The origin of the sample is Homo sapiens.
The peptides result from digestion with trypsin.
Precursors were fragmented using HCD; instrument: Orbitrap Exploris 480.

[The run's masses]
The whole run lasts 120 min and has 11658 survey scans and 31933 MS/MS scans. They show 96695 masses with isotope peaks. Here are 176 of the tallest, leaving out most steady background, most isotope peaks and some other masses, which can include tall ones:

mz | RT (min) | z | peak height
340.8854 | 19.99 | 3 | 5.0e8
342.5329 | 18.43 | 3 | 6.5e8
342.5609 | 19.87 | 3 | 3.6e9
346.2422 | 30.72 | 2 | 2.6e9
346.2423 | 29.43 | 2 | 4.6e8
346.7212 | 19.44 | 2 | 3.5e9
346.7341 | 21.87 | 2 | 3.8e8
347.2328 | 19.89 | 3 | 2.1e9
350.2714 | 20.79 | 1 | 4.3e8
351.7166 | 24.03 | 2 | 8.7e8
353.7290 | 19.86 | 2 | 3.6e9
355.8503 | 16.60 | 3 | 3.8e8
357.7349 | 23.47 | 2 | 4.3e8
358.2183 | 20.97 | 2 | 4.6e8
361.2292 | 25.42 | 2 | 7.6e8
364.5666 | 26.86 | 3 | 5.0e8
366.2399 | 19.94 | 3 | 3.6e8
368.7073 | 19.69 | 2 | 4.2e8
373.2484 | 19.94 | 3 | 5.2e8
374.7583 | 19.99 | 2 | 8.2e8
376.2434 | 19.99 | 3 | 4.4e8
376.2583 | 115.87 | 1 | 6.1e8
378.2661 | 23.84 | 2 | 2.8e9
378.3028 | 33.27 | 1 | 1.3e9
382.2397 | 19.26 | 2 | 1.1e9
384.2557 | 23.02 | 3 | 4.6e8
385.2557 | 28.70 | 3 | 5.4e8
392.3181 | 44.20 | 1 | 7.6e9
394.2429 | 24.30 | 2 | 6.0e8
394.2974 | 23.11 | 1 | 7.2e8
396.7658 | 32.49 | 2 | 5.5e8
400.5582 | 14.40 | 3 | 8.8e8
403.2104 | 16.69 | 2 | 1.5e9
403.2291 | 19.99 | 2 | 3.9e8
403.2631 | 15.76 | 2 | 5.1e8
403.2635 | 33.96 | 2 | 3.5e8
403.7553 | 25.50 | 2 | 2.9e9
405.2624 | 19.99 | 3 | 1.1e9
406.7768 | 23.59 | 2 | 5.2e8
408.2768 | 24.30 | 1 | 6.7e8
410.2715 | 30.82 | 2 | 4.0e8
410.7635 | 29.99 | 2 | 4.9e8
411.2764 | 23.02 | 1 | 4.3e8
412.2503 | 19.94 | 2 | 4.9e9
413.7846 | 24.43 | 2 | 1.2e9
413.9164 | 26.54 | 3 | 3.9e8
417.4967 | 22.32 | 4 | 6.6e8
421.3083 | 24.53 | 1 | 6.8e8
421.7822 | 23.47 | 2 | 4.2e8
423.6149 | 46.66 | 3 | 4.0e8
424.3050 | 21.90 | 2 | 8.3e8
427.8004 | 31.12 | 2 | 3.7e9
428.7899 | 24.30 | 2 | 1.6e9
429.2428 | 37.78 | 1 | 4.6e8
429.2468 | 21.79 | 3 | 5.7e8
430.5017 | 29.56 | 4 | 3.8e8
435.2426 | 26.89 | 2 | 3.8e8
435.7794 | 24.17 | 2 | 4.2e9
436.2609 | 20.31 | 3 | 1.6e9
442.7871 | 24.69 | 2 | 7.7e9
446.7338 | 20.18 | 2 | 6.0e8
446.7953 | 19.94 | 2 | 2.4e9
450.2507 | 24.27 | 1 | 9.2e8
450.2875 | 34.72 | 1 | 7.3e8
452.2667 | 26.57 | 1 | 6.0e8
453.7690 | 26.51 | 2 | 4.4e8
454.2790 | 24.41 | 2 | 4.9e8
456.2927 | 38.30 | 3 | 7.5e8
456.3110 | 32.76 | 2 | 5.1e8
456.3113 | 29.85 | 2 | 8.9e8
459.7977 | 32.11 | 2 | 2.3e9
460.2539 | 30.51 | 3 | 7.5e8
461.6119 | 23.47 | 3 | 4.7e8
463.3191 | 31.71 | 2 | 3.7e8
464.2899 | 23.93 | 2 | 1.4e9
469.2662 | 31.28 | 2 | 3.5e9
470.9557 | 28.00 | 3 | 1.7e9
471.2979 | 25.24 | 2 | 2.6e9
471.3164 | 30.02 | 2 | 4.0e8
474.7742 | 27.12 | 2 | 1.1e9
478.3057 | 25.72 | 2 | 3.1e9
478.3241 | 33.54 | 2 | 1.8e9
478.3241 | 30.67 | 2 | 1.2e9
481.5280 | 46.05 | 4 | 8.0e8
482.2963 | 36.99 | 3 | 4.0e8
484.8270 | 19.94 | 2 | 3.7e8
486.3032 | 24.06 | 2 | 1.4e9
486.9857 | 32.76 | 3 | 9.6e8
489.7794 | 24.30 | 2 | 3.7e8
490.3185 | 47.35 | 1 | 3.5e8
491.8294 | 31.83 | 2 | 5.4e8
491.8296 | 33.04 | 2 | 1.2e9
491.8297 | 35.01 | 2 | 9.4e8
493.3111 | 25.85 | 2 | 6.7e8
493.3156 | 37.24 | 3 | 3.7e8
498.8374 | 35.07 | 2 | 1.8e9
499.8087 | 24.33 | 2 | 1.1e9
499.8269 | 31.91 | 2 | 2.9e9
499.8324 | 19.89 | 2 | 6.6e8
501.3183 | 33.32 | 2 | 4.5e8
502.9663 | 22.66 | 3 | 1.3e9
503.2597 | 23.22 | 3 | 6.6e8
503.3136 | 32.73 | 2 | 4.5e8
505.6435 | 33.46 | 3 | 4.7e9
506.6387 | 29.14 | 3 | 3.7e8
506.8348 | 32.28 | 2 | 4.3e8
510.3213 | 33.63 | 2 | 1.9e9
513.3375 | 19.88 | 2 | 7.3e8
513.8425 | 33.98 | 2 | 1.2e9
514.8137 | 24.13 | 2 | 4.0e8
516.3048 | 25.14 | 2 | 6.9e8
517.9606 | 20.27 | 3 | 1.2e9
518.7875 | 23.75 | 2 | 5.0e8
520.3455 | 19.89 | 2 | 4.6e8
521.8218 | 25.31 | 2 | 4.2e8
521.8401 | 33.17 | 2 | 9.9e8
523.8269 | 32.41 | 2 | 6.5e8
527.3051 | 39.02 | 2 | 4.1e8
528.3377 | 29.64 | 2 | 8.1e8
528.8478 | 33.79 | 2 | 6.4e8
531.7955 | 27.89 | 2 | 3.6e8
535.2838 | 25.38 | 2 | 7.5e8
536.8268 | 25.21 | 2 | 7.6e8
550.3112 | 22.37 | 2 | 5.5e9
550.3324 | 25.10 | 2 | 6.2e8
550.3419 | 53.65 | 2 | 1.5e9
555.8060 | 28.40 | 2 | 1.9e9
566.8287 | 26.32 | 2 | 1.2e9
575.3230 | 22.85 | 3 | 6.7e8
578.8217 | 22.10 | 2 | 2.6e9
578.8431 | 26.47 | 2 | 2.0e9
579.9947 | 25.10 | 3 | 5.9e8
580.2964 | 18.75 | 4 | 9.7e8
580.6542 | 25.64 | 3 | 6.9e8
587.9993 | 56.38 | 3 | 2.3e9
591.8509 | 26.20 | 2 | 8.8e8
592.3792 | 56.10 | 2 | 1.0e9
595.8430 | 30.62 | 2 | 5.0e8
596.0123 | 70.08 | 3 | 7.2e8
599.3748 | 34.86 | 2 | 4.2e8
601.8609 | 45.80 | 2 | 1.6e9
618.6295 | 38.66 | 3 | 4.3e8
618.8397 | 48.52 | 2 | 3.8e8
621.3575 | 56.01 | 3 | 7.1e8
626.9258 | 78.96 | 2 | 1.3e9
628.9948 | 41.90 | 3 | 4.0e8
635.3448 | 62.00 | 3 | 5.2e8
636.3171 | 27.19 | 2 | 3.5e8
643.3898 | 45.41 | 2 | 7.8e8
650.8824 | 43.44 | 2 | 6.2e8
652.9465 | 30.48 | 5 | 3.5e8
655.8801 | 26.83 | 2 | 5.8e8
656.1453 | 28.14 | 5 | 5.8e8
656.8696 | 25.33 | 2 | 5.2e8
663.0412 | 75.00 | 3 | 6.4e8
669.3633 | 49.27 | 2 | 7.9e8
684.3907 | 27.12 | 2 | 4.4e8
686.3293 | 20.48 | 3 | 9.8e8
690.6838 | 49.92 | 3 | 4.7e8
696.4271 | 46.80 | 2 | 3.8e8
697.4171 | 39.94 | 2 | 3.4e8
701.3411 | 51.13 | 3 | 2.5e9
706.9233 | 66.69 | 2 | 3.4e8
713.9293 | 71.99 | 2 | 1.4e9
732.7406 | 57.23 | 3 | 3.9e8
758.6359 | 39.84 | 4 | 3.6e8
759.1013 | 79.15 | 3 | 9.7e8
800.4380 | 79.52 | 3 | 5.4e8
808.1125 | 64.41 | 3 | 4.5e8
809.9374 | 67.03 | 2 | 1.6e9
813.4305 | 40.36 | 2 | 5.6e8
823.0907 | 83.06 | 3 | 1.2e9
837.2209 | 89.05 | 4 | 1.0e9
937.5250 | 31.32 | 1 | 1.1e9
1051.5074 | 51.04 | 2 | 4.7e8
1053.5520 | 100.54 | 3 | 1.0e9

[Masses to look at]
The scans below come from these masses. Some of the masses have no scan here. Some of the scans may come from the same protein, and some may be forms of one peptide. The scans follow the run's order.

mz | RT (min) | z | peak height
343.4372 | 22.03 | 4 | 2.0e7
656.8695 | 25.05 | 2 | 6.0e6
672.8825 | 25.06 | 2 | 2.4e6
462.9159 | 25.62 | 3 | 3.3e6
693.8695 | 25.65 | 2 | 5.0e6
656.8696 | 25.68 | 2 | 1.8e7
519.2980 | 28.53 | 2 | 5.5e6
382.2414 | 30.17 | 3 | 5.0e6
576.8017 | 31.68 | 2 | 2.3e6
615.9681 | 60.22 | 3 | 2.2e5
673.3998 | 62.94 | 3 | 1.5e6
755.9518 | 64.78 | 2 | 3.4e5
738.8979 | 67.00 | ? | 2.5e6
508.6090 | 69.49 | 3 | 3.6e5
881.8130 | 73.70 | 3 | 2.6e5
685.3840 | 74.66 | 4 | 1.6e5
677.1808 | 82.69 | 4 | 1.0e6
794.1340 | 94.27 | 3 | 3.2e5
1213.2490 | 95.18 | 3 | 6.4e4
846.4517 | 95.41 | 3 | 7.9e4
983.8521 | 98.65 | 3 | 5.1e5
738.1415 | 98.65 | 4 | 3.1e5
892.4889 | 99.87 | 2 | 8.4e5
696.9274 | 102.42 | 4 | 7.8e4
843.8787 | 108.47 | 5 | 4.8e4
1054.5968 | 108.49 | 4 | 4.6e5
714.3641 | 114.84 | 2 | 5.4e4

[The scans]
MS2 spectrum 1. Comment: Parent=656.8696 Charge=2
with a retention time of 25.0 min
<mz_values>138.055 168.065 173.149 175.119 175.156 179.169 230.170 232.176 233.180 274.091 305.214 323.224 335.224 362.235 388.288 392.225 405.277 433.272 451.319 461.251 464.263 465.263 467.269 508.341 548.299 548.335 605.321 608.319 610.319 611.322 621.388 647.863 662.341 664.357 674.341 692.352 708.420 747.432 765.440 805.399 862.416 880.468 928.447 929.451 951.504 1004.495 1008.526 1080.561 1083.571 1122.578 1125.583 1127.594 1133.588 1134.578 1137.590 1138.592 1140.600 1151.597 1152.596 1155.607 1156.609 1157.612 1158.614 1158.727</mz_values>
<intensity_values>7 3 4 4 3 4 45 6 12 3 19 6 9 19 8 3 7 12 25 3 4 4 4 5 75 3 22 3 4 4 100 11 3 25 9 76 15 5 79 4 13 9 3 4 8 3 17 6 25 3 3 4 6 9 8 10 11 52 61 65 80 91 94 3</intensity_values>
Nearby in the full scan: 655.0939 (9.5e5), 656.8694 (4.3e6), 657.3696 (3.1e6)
Hits: none found

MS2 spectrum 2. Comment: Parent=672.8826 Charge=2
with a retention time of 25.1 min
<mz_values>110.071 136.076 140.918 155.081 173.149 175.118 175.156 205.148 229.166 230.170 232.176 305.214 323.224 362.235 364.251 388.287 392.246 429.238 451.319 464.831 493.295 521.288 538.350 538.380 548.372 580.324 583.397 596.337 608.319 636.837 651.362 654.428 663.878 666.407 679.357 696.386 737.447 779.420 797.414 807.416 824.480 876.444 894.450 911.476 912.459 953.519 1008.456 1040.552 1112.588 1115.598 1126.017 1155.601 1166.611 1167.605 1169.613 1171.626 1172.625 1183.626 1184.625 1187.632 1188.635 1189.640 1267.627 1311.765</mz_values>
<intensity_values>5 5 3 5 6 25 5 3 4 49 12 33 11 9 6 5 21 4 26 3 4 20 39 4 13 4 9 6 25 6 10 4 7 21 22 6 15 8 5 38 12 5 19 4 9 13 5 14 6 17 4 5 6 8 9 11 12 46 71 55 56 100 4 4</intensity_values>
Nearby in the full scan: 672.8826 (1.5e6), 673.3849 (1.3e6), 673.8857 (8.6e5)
Hits:
1. (+304.21)-SESAQSK(+304.21) 0.99
Source protein: HLA class II histocompatibility antigen, DRB1 beta chain (HLA-DRB1, P01911) (or a close relative)
Peak assignments: 305.21 cleaved tag, 364.25 a(1), 392.25 b(1), 451.32 y(1), 493.30 a(2), 521.29 b(2), 538.35 y(2), 580.32 a(3), 608.32 b(3), 651.36 a(4), 663.88 precursor-H2O++, 666.41 y(3), 679.36 b(4), 737.45 y(4), 779.42 a(5), 807.42 b(5), 824.48 y(5), 876.44 b(6)-H2O, 894.45 b(6), 953.52 y(6)

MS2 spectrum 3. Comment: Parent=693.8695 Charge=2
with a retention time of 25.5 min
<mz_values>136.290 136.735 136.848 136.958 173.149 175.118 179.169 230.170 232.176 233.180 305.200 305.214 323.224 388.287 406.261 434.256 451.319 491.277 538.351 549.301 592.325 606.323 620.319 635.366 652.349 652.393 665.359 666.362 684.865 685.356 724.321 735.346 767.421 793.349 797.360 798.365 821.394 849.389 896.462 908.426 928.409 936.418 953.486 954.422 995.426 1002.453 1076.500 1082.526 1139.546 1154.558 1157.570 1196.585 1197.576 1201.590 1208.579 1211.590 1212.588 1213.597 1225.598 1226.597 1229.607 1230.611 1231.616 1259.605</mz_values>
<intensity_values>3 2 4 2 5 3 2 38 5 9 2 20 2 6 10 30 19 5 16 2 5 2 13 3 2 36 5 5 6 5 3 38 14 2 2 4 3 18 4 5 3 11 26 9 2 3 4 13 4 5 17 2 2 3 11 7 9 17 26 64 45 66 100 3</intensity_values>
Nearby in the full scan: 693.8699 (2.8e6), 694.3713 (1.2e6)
Hits:
1. (+304.21)-EGEDNSK(+304.21) 0.99
Source protein: Desmoglein-1 (DSG1, Q02413) (or a close relative), a common contaminant
Peak assignments: 305.21 cleaved tag, 406.26 a(1), 434.26 b(1), 451.32 y(1), 491.28 b(2), 538.35 y(2), 592.33 a(3), 620.32 b(3), 635.37 y(3)-NH3, 652.39 y(3), 684.87 precursor-H2O++, 685.36 precursor-NH3++, 735.35 b(4), 767.42 y(4), 821.39 a(5), 849.39 b(5), 896.46 y(5), 908.43 a(6), 936.42 b(6), 953.49 y(6)

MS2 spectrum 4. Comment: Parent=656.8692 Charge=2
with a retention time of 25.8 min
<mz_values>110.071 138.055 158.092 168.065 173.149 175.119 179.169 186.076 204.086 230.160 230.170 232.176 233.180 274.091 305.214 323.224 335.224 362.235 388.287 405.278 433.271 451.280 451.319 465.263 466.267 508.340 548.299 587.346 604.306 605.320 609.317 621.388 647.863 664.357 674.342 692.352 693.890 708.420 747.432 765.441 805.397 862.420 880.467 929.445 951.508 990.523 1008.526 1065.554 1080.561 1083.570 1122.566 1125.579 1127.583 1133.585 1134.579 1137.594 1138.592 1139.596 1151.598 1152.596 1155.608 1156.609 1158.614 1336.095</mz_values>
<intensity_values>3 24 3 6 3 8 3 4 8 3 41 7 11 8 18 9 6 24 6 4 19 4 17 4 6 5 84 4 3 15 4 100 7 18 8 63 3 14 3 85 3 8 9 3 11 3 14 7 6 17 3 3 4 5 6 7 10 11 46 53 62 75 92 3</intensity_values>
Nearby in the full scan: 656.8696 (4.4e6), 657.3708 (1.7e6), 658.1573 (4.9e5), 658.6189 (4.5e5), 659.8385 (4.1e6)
Hits:
1. (+304.21)-GQDAEGK(+304.21) 0.30
2. something unlisted 0.70
Source protein: Zinc finger protein 469 (ZNF469, Q96JG9), if the peptide is right
Peak assignments: 305.21 cleaved tag, 362.24 b(1), 451.32 y(1), 508.34 y(2), 605.32 b(3), 647.86 precursor-H2O++, 708.42 y(4), 805.40 b(5), 862.42 b(6), 951.51 y(6)

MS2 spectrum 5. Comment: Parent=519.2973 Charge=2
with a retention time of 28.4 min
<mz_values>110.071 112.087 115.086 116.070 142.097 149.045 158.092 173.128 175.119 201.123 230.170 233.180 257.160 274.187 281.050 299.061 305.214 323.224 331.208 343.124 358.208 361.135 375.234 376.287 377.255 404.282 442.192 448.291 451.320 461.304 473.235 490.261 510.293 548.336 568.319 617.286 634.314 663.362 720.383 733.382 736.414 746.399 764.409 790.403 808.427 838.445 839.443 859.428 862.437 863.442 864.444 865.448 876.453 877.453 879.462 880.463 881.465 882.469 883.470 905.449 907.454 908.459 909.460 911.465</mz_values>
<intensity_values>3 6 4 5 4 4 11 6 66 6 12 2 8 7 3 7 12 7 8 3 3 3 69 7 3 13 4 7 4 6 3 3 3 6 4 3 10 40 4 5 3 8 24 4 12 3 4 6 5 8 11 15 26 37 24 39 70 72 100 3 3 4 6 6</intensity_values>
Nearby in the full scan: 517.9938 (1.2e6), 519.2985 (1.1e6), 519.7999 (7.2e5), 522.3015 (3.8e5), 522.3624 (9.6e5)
Hits:
1. (+304.21)-VGSDTVR 0.99
Source protein: Lysyl oxidase homolog 1 (LOXL1, Q08397)
Peak assignments: 112.09 imm R-NH3, 158.09 y(1)-NH3, 175.12 y(1), 257.16 y(2)-NH3, 274.19 y(2), 305.21 cleaved tag, 358.21 y(3)-NH3, 361.14 GSDT internal, 375.23 y(3), 376.29 a(1), 404.28 b(1), 461.30 b(2), 473.24 y(4)-NH3, 490.26 y(4), 510.29 precursor-H2O++, 548.34 b(3), 617.29 y(6)-NH3, 634.31 y(6), 663.36 b(4), 736.41 a(5), 746.40 b(5)-H2O, 764.41 b(5)

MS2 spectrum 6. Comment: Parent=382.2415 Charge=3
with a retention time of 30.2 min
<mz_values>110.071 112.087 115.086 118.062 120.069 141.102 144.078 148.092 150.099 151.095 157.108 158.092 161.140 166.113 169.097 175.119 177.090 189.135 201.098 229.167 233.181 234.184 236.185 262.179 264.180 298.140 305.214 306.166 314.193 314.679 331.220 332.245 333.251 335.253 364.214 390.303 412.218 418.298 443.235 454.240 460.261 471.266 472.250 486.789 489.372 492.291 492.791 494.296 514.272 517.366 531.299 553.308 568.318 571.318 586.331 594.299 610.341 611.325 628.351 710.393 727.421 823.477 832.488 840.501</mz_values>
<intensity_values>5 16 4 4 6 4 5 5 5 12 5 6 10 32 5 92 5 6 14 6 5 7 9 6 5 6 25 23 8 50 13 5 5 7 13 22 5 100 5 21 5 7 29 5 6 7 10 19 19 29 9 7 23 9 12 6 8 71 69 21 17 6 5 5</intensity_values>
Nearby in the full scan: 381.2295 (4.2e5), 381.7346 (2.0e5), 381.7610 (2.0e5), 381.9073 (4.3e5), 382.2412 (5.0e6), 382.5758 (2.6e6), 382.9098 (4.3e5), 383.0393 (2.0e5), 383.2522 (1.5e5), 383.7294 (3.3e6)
Hits:
1. (+304.21)-LVPAERR 0.99
Source protein: Caveolae-associated protein 1 (CAVIN1, Q6NZI2)
Peak assignments: 112.09 imm R-NH3, 141.10 PA-CO internal, 157.11 y(1)-H2O, 158.09 y(1)-NH3, 166.11 y(2)++, 169.10 PA internal, 175.12 y(1), 298.14 PAE internal, 305.21 cleaved tag, 306.17 y(5)-NH3++, 314.19 y(2)-NH3, 314.68 y(5)++, 331.22 y(2), 364.21 y(6)++, 390.30 a(1), 418.30 b(1), 443.24 y(3)-NH3, 454.24 PAER internal, 460.26 y(3), 489.37 a(2), 514.27 y(4)-NH3, 517.37 b(2), 531.30 y(4), 610.34 y(5)-H2O, 611.33 y(5)-NH3, 628.35 y(5), 710.39 y(6)-NH3, 727.42 y(6)

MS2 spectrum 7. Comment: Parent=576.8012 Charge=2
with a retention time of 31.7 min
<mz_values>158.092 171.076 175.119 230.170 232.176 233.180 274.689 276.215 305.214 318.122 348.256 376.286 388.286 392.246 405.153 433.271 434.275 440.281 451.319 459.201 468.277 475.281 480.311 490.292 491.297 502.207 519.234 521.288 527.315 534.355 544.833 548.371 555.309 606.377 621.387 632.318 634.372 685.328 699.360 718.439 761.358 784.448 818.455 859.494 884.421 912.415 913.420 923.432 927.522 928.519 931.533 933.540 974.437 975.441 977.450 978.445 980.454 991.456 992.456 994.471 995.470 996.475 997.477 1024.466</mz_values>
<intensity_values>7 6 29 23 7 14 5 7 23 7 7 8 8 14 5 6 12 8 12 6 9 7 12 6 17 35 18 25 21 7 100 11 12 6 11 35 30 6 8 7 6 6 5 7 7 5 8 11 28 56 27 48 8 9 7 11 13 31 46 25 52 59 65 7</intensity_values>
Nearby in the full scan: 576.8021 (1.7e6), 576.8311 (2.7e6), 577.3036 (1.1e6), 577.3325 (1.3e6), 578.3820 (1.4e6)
Hits:
1. (+304.21)-SELPSC(+57.02)R 0.98
Source protein: Echinoderm microtubule-associated protein-like 2 (EML2, O95834)
Peak assignments: 158.09 y(1)-NH3, 175.12 y(1), 305.21 cleaved tag, 318.12 y(2)-NH3, 392.25 b(1), 405.15 y(3)-NH3, 502.21 y(4)-NH3, 519.23 y(4), 521.29 b(2), 606.38 a(3), 632.32 y(5), 634.37 b(3), 761.36 y(6), 818.46 b(5)

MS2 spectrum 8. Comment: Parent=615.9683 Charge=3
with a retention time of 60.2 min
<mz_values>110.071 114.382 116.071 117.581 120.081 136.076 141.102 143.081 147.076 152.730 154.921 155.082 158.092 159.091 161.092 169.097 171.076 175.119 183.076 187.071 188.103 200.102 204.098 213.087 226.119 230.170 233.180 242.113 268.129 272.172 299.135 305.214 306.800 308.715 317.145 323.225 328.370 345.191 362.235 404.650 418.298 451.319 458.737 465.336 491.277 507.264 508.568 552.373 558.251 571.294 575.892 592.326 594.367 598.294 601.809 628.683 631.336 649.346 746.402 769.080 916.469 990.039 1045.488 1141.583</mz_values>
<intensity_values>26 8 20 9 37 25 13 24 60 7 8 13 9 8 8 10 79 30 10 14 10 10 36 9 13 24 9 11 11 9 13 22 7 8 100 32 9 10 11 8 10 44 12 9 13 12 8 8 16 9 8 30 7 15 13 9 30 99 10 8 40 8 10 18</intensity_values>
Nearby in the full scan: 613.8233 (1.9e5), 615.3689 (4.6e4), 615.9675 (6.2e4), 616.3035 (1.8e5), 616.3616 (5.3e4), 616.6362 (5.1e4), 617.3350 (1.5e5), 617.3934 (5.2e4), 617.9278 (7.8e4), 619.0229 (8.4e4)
Hits: unidentified

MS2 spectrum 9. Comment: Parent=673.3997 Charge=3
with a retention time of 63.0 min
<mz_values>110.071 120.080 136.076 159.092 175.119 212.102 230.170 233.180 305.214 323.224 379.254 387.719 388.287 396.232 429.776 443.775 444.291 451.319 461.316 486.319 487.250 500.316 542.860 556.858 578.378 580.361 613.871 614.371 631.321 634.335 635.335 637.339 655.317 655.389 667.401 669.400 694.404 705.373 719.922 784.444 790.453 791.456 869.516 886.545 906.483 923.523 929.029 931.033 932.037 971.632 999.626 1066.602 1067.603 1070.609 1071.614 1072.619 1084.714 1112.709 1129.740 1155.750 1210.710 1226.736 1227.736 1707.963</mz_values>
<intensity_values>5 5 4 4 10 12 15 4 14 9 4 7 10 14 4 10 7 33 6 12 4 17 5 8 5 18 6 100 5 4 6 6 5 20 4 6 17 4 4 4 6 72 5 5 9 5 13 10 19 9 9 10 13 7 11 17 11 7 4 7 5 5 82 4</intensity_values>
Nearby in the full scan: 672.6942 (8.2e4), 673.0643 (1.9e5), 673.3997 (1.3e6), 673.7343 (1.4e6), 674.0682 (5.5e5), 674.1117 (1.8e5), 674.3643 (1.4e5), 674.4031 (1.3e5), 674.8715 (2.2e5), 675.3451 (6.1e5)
Hits:
1. (+304.21)-RPQVTLLDPNEK(+304.21) 0.99
Source protein: NADH-cytochrome b5 reductase 1 (CYB5R1, Q9UHQ9)
Peak assignments: 212.10 PN internal, 305.21 cleaved tag, 387.72 y(4)-NH3++, 396.23 y(4)++, 443.78 b(5)++, 451.32 y(1), 461.32 b(1), 500.32 b(6)++, 556.86 b(7)++, 580.36 y(2), 614.37 b(8)++, 667.40 precursor-H2O+++, 669.40 b(3)-NH3, 694.40 y(3), 719.92 b(10)++, 784.44 b(11)++, 791.46 y(4), 869.52 b(5)-NH3, 886.55 b(5), 906.48 y(5), 971.63 a(6), 999.63 b(6), 1084.71 a(7), 1112.71 b(7), 1210.71 b(8)-NH3, 1227.74 b(8)

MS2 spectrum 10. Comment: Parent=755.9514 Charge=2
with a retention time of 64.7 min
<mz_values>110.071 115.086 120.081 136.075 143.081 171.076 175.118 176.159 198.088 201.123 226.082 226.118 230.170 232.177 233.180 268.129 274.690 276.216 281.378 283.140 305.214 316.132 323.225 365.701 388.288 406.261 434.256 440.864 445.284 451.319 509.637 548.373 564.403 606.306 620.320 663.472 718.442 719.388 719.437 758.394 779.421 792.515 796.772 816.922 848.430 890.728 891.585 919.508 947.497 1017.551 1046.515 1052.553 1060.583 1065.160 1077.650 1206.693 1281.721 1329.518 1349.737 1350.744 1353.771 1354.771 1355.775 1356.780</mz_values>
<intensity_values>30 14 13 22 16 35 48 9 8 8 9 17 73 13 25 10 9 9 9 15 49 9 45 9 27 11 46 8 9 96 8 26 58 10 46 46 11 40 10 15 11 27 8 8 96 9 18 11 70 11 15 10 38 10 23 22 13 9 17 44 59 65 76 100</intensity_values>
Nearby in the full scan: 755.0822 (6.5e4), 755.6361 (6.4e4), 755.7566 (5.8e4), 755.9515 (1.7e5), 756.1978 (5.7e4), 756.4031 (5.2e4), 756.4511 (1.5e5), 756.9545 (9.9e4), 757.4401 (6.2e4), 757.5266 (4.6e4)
Hits:
1. (+304.21)-EGQ(+0.98)VEVLK(+304.21) 0.98
Source protein: Caveolae-associated protein 1 (CAVIN1, Q6NZI2)
Peak assignments: 305.21 cleaved tag, 406.26 a(1), 434.26 b(1), 451.32 y(1), 564.40 y(2), 620.32 b(3), 663.47 y(3), 719.39 b(4), 792.52 y(4), 848.43 b(5), 891.59 y(5), 919.51 a(6), 947.50 b(6), 1060.58 b(7), 1077.65 y(7)

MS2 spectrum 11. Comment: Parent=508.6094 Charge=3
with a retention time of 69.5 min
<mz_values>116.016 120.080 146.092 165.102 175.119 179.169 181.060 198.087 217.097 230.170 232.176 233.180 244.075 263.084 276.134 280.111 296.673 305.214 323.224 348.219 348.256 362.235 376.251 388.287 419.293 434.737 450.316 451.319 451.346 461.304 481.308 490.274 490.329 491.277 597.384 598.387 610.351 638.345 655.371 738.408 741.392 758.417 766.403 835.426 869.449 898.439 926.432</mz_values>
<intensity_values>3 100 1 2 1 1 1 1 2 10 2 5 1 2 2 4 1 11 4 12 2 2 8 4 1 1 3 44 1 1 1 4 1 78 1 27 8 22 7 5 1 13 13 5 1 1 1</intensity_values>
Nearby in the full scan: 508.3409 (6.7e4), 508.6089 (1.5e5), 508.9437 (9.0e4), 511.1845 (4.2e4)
Hits:
1. (+304.21)-ADFQC(+57.02)FK(+304.21) 0.99
Source protein: Collagen alpha-1(XV) chain (COL15A1, P39059)
Peak assignments: 120.08 imm F, 276.13 FQ internal, 305.21 cleaved tag, 348.26 a(1), 376.25 b(1), 451.32 y(1), 491.28 b(2), 598.39 y(2), 610.35 a(3), 638.35 b(3), 738.41 a(4), 741.39 y(3)-NH3, 758.42 y(3), 766.40 b(4), 869.45 y(4)-NH3, 898.44 a(5), 926.43 b(5)

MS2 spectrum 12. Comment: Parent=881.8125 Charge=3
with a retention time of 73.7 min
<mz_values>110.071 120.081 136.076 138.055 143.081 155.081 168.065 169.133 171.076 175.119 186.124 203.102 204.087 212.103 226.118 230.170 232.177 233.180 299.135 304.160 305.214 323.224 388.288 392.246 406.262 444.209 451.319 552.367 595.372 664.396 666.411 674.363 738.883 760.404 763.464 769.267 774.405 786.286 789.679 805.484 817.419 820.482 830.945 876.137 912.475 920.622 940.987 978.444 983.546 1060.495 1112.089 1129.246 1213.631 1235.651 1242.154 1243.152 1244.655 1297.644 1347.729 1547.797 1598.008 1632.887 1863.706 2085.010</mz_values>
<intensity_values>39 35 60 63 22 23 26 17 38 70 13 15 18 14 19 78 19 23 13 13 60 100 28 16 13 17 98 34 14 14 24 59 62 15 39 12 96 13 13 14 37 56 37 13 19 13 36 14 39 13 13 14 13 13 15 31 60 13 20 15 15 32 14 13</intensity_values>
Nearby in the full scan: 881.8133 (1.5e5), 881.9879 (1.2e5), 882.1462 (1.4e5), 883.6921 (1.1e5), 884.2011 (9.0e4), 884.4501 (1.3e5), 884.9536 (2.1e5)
Hits:
1. (+304.21)-TFLRPSPEDEAIYGPNTK(+304.21) 0.99
Source protein: Tight junction protein 2 (TJP2, Q9UDY2)
Peak assignments: 120.08 imm F, 136.08 imm Y, 155.08 GP internal, 212.10 PN internal, 305.21 cleaved tag, 406.26 b(1), 451.32 y(1), 552.37 y(2), 666.41 b(3), 674.36 b(9)++, 738.88 b(10)++, 763.46 y(4), 774.41 b(11)++, 805.48 b(4)-NH3, 820.48 y(5), 830.95 b(12)++, 876.14 precursor-NH3+++, 912.48 b(13)++, 940.99 b(14)++, 983.55 y(6), 1347.73 b(9), 1547.80 b(11)

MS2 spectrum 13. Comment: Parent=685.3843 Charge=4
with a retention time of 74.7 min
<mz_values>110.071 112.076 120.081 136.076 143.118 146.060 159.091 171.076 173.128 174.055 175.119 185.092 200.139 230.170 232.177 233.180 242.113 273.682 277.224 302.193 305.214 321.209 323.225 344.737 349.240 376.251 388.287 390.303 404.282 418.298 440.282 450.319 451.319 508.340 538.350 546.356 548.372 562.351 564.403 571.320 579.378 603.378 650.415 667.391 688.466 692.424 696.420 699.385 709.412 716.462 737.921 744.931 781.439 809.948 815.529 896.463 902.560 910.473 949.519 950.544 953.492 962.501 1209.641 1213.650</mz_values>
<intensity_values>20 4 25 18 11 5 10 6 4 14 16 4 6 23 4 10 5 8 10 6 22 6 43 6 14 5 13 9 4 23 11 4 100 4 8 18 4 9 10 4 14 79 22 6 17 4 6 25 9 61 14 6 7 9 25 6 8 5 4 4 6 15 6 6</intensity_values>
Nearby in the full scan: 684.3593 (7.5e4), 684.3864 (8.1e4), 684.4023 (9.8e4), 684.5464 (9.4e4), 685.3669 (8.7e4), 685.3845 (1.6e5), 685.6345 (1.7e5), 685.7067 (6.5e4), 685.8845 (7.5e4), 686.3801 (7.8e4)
Hits:
1. (+304.21)-QLGIIVSDFQPSSQAGLNQK(+304.21) 0.80
2. something unlisted 0.20
Peak assignments: 120.08 imm F, 305.21 cleaved tag, 451.32 y(1), 546.36 b(2), 562.35 y(2)-NH3, 579.38 y(2), 603.38 b(3), 688.47 a(4), 716.46 b(4)

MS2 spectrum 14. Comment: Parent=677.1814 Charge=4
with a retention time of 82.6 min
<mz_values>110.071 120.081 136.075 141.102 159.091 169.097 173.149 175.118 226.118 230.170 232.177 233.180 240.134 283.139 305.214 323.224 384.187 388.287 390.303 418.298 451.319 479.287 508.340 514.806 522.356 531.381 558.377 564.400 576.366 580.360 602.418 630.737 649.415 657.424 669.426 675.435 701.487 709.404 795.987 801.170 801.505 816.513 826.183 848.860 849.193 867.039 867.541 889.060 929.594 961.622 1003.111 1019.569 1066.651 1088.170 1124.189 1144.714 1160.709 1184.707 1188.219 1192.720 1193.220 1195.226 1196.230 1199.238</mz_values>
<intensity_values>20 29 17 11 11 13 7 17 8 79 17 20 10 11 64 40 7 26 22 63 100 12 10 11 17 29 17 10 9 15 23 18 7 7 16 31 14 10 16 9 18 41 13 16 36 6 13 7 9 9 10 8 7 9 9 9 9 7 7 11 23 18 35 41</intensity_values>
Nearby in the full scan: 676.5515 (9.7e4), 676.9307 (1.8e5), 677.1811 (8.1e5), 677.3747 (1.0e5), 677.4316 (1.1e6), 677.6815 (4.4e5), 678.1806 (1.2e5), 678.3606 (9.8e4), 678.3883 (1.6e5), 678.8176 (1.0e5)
Hits: unassigned

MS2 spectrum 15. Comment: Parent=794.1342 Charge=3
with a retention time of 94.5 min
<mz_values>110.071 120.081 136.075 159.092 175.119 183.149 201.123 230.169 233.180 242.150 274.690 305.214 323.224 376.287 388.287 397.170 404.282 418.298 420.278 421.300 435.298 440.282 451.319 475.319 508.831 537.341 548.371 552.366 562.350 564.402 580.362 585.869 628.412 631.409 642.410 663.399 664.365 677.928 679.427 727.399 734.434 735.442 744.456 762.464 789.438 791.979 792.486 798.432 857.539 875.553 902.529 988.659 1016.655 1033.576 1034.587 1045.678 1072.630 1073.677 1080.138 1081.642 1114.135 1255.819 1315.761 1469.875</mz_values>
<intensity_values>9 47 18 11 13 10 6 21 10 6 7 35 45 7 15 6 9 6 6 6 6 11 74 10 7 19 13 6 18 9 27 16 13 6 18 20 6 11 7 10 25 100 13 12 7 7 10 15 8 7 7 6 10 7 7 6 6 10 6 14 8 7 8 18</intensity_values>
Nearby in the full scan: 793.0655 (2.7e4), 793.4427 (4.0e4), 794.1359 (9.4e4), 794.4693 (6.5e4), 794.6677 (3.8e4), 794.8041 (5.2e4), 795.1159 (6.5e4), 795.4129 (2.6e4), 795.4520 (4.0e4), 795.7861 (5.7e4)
Hits:
1. (+304.21)-RPVVLFGPIADIAM(+15.99)EK(+304.21) 0.99
Source protein: Tight junction protein 2 (TJP2, Q9UDY2)
Peak assignments: 120.08 imm F, 305.21 cleaved tag, 435.30 b(5)++, 451.32 y(1), 508.83 b(6)++, 537.34 b(7)++, 562.35 y(2)-H2O, 580.36 y(2), 585.87 b(8)++, 642.41 b(9)++, 663.40 y(3)-CH4SO, 677.93 b(10)++, 727.40 y(3), 734.43 y(4)-CH4SO, 735.44 b(11)++, 791.98 b(12)++, 792.49 b(12)++ 13C, 798.43 y(4), 988.66 a(6), 1016.66 b(6), 1033.58 y(7)-CH4SO, 1034.59 y(7)-CH4SO 13C, 1045.68 a(7), 1073.68 b(7), 1469.88 b(11)

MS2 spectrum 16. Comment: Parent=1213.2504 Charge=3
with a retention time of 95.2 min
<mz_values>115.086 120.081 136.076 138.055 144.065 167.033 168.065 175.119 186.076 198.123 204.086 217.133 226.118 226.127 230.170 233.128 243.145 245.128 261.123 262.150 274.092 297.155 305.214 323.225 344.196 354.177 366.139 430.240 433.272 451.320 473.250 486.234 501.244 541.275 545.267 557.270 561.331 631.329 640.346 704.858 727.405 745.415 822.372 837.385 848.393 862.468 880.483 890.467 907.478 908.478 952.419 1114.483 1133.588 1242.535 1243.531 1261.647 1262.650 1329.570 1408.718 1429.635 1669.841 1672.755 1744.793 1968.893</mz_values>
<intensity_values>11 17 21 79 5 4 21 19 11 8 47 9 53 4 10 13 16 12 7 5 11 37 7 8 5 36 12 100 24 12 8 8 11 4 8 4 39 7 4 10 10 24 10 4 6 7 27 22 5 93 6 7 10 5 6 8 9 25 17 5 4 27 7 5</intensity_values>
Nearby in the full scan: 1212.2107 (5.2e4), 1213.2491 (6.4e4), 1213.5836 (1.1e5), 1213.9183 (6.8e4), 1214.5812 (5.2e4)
Hits:
1. (+304.21)-QQPSYPQQFPYPQAPFVSQYENYDPASR at M+1 0.99
Source protein: Lysyl oxidase homolog 1 (LOXL1, Q08397)
Peak assignments: 120.08 imm F, 136.08 imm Y, 175.12 y(1), 198.12 QP-CO internal, 217.13 FP-CO internal, 226.12 QP internal, 233.13 YP-CO internal, 245.13 FP internal, 261.12 YP internal, 262.15 y(2), 297.16 PQA internal, 305.21 cleaved tag, 344.20 PFV internal, 354.18 PQQ internal, 430.24 y(4), 433.27 b(1), 486.23 PYPQ internal, 501.24 PQQF internal, 541.28 PQAPF internal, 545.27 y(5), 557.27 PYPQA internal, 561.33 b(2), 640.35 PQAPFV internal, 727.41 b(4)-H2O, 745.42 b(4), 822.37 y(7), 880.48 a(5), 890.47 b(5)-H2O, 908.48 b(5), 1114.48 y(9), 1133.59 b(7), 1242.54 y(10), 1243.53 y(10) 13C, 1261.65 b(8), 1262.65 b(8) 13C, 1329.57 y(11), 1408.72 b(9), 1672.76 y(14), 1968.89 y(17)

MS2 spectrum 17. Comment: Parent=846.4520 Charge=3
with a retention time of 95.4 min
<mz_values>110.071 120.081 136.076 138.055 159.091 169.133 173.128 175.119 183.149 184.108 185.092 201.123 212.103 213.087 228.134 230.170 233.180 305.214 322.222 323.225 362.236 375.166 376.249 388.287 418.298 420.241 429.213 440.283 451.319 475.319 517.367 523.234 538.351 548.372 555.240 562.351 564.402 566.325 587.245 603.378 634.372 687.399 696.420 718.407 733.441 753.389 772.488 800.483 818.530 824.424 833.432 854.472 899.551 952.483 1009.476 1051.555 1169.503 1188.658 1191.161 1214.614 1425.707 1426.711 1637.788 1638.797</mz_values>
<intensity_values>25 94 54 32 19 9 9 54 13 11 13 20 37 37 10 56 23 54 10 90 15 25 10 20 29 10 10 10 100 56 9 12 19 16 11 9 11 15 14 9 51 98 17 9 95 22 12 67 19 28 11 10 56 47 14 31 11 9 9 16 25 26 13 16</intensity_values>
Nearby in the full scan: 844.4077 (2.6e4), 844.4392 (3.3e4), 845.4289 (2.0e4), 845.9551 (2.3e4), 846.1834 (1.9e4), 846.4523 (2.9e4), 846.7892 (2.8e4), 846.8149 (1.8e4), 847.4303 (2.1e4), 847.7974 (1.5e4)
Hits:
1. (+304.21)-GLPDLVPDPNYVQASTYVQR at M+1 0.99
Source protein: Lysyl oxidase homolog 1 (LOXL1, Q08397)
Peak assignments: 136.08 imm Y, 175.12 y(1), 305.21 cleaved tag, 362.24 b(1), 375.17 PNY internal, 475.32 b(2), 587.25 PDPNY internal, 687.40 b(4), 753.39 y(6), 772.49 a(5), 800.48 b(5), 824.42 y(7), 899.55 b(6), 952.48 y(8), 1051.56 y(9), 1214.61 y(10), 1425.71 y(12), 1426.71 y(12) 13C, 1637.79 y(14), 1638.80 y(14) 13C

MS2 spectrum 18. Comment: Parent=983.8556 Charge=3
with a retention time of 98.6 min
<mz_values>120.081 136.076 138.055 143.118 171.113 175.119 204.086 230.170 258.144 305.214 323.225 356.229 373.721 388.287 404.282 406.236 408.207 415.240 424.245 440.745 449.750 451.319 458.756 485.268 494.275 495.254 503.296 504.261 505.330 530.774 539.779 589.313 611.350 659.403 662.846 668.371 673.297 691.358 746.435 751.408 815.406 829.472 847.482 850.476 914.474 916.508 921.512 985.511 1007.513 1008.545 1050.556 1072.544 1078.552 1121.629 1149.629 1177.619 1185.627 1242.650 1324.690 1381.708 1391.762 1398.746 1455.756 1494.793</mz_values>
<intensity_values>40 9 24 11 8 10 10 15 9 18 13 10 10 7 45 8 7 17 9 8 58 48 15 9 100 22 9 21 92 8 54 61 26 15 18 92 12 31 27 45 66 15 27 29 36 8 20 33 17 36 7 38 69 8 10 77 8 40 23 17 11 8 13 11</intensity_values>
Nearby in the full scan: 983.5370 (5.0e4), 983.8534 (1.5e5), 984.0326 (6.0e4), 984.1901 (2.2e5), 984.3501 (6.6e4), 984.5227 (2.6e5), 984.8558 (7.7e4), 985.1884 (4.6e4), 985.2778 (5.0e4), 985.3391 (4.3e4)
Hits:
1. (+304.21)-VTPGSTC(+57.02)AVFGLGGVGLSAVM(+15.99)GC(+57.02)K(+304.21) 0.99
Source protein: All-trans-retinol dehydrogenase [NAD(+)] ADH1B (ADH1B, P00325) (or a close relative)
Peak assignments: 120.08 imm F, 143.12 AV-CO internal, 171.11 AV internal, 258.14 GLS internal, 305.21 cleaved tag, 404.28 b(1), 408.21 y(4)++, 451.32 y(1), 505.33 b(2), 611.35 y(2), 659.40 b(4), 662.85 y(10)-NH3++, 668.37 y(3), 691.36 y(11)-NH3++, 746.44 b(5), 751.41 y(4)-CH4SO, 815.41 y(4), 829.47 b(6)-H2O, 847.48 b(6), 850.48 y(5)-CH4SO, 914.47 y(5), 921.51 y(6)-CH4SO, 985.51 y(6), 1007.51 b(7), 1008.55 y(7)-CH4SO, 1050.56 a(8), 1072.54 y(7), 1078.55 b(8), 1121.63 y(8)-CH4SO, 1149.63 a(9), 1177.62 b(9), 1185.63 y(8), 1242.65 y(9), 1324.69 b(10), 1381.71 b(11), 1391.76 y(12)-CH4SO, 1398.75 y(11), 1455.76 y(12), 1494.79 b(12)

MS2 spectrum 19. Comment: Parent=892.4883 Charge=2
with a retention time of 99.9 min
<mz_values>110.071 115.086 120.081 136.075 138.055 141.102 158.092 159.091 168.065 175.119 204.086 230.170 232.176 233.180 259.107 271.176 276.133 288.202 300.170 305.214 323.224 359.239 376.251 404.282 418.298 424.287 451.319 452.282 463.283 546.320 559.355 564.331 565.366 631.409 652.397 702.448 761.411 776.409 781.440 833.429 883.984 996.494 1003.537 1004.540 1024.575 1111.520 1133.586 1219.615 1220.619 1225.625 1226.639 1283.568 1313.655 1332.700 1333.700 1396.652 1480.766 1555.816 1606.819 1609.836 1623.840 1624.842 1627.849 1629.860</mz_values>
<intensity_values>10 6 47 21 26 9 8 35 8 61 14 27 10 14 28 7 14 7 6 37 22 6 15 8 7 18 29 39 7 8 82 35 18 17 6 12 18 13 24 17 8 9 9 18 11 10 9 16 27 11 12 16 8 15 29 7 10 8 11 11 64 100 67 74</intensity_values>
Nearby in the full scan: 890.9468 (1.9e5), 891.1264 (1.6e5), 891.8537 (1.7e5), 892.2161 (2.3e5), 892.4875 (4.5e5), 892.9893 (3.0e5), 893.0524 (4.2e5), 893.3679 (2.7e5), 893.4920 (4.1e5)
Hits:
1. (+304.21)-FLSEIESDSLALR 0.99
Source protein: Hexokinase-3 (HK3, P52790)
Peak assignments: 120.08 imm F, 158.09 y(1)-NH3, 175.12 y(1), 271.18 y(2)-NH3, 288.20 y(2), 305.21 cleaved tag, 359.24 y(3), 424.29 a(1), 452.28 b(1), 559.36 y(5), 565.37 b(2), 652.40 b(3), 761.41 y(7), 781.44 b(4), 883.98 precursor-NH3++, 1003.54 y(9), 1219.62 y(11), 1225.63 b(8), 1226.64 b(8) 13C, 1332.70 y(12)

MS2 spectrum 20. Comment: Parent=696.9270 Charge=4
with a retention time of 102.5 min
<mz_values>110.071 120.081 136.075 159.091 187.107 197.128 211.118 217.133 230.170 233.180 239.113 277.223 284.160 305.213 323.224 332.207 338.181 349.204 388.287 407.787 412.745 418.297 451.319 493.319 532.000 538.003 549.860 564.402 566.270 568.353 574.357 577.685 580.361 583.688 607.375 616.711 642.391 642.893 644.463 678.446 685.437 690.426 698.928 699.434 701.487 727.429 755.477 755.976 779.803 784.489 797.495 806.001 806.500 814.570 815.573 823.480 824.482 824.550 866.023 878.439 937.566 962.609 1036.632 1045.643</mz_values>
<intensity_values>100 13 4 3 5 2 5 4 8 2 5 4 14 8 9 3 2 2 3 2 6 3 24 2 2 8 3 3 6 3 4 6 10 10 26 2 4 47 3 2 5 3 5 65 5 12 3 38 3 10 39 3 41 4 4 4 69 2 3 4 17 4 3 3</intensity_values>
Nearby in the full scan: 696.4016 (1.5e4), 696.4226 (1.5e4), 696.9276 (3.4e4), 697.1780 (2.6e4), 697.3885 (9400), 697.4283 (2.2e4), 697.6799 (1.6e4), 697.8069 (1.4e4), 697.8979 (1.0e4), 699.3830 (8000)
Hits: not identified

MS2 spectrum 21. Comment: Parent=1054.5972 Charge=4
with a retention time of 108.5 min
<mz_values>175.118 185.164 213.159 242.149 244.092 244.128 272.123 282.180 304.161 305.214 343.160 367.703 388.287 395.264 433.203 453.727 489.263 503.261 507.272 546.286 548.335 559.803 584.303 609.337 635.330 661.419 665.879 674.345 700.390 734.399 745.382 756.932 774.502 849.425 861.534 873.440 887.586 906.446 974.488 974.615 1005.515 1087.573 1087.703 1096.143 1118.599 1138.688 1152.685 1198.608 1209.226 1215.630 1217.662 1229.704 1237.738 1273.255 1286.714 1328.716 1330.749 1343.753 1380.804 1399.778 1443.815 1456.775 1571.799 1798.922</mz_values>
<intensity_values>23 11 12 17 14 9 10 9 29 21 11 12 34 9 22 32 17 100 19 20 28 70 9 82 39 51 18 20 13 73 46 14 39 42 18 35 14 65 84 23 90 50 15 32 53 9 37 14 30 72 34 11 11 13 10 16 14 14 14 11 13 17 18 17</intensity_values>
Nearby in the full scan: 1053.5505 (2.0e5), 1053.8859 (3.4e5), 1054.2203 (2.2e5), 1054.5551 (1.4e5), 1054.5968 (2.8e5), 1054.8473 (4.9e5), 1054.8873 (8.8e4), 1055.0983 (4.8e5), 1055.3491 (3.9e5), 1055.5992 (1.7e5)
Hits:
1. (+304.21)-SDQVN(+0.98)GVLVLSLLDK(+304.21)IIGAVDQIQLTQAQLEER 0.99
Source protein: Caveolae-associated protein 1 (CAVIN1, Q6NZI2)
Peak assignments: 175.12 y(1), 185.16 VL-CO internal, 213.16 VL internal, 242.15 QI internal, 244.09 DQ internal, 272.12 VN(+0.98)G internal, 304.16 y(2), 305.21 cleaved tag, 343.16 DQV internal, 433.20 y(3), 489.26 b(2)-H2O, 507.27 b(2), 546.29 y(4), 548.34 DK(+304.21) internal, 635.33 b(3), 661.42 LDK(+304.21) internal, 674.35 y(5), 734.40 b(4), 745.38 y(6), 774.50 LLDK(+304.21) internal, 849.43 b(5), 873.44 y(7), 906.45 b(6), 974.49 y(8), 1005.52 b(7), 1087.57 y(9), 1096.14 b(15)++, 1118.60 b(8), 1152.69 b(16)++, 1198.61 y(10)-NH3, 1209.23 b(17)++, 1215.63 y(10), 1217.66 b(9), 1237.74 b(18)++, 1273.26 b(19)++, 1286.71 y(20)++, 1328.72 y(11), 1330.75 b(10), 1456.78 y(12), 1571.80 y(13), 1798.92 y(16)

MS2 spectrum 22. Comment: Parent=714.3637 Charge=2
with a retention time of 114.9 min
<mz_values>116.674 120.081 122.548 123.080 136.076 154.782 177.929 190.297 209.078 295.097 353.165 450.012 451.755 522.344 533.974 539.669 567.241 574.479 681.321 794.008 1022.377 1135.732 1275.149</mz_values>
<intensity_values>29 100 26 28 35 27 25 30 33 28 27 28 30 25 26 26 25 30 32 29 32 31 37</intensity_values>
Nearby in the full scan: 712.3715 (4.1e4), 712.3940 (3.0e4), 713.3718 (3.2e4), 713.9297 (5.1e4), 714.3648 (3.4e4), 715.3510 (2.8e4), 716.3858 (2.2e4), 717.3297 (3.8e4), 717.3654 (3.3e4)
Hits: no reliable match

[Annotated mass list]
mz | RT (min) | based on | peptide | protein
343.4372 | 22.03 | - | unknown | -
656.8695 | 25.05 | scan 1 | unknown | -
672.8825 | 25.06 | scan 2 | (+304.21)-SESAQSK(+304.21) | HLA-DRB1 (or a close relative)
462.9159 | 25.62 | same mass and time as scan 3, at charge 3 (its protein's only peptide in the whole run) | (+304.21)-EGEDNSK(+304.21) | DSG1 (or a close relative), a contaminant (rests on one peptide)
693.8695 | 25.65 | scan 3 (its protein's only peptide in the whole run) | (+304.21)-EGEDNSK(+304.21) | DSG1 (or a close relative), a contaminant (rests on one peptide)
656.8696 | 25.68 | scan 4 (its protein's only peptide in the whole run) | (+304.21)-GQDAEGK(+304.21) (only a guess) | ZNF469, if the peptide is right (rests on one peptide)
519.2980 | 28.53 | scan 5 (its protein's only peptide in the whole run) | (+304.21)-VGSDTVR | LOXL1 (rests on one peptide)
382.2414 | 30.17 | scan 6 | (+304.21)-LVPAERR | CAVIN1
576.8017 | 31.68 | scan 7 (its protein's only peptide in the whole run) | (+304.21)-SELPSC(+57.02)R | EML2 (rests on one peptide)
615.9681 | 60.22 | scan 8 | unknown | -
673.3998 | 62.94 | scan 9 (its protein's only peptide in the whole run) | (+304.21)-RPQVTLLDPNEK(+304.21) | CYB5R1 (rests on one peptide)
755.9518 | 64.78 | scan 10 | (+304.21)-EGQ(+0.98)VEVLK(+304.21) | CAVIN1
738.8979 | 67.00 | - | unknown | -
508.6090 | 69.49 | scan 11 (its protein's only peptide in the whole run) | (+304.21)-ADFQC(+57.02)FK(+304.21) | COL15A1 (rests on one peptide)
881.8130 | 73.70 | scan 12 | (+304.21)-TFLRPSPEDEAIYGPNTK(+304.21) | TJP2
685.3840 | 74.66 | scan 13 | (+304.21)-QLGIIVSDFQPSSQAGLNQK(+304.21) (uncertain) | -
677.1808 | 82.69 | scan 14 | unknown | -
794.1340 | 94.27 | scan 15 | (+304.21)-RPVVLFGPIADIAM(+15.99)EK(+304.21) | TJP2
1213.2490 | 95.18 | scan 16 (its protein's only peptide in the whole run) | (+304.21)-QQPSYPQQFPYPQAPFVSQYENYDPASR at M+1 | LOXL1 (rests on one peptide)
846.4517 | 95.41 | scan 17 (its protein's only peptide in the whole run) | (+304.21)-GLPDLVPDPNYVQASTYVQR at M+1 | LOXL1 (rests on one peptide)
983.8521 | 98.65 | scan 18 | (+304.21)-VTPGSTC(+57.02)AVFGLGGVGLSAVM(+15.99)GC(+57.02)K(+304.21) | ADH1B (or a close relative)
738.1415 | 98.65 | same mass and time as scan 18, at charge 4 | (+304.21)-VTPGSTC(+57.02)AVFGLGGVGLSAVM(+15.99)GC(+57.02)K(+304.21) | ADH1B (or a close relative)
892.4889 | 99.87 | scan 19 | (+304.21)-FLSEIESDSLALR | HK3
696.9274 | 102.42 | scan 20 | unknown | -
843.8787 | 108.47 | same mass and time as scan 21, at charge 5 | (+304.21)-SDQVN(+0.98)GVLVLSLLDK(+304.21)IIGAVDQIQLTQAQLEER | CAVIN1
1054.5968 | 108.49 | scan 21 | (+304.21)-SDQVN(+0.98)GVLVLSLLDK(+304.21)IIGAVDQIQLTQAQLEER | CAVIN1
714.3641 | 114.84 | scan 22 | unknown | -

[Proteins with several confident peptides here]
- Scans 5, 16 and 17: 3 peptides of Lysyl oxidase homolog 1 (LOXL1, Q08397). These scans cover residues 106-112, 169-196 and 368-387 of its 574 residues.
- Scans 6, 10 and 21: 3 peptides of Caveolae-associated protein 1 (CAVIN1, Q6NZI2). These scans cover residues 46-78, 281-287 and 330-337 of its 390 residues.
- Scans 12 and 15: 2 peptides of Tight junction protein 2 (TJP2, Q9UDY2). These scans cover residues 494-511 and 731-746 of its 1190 residues.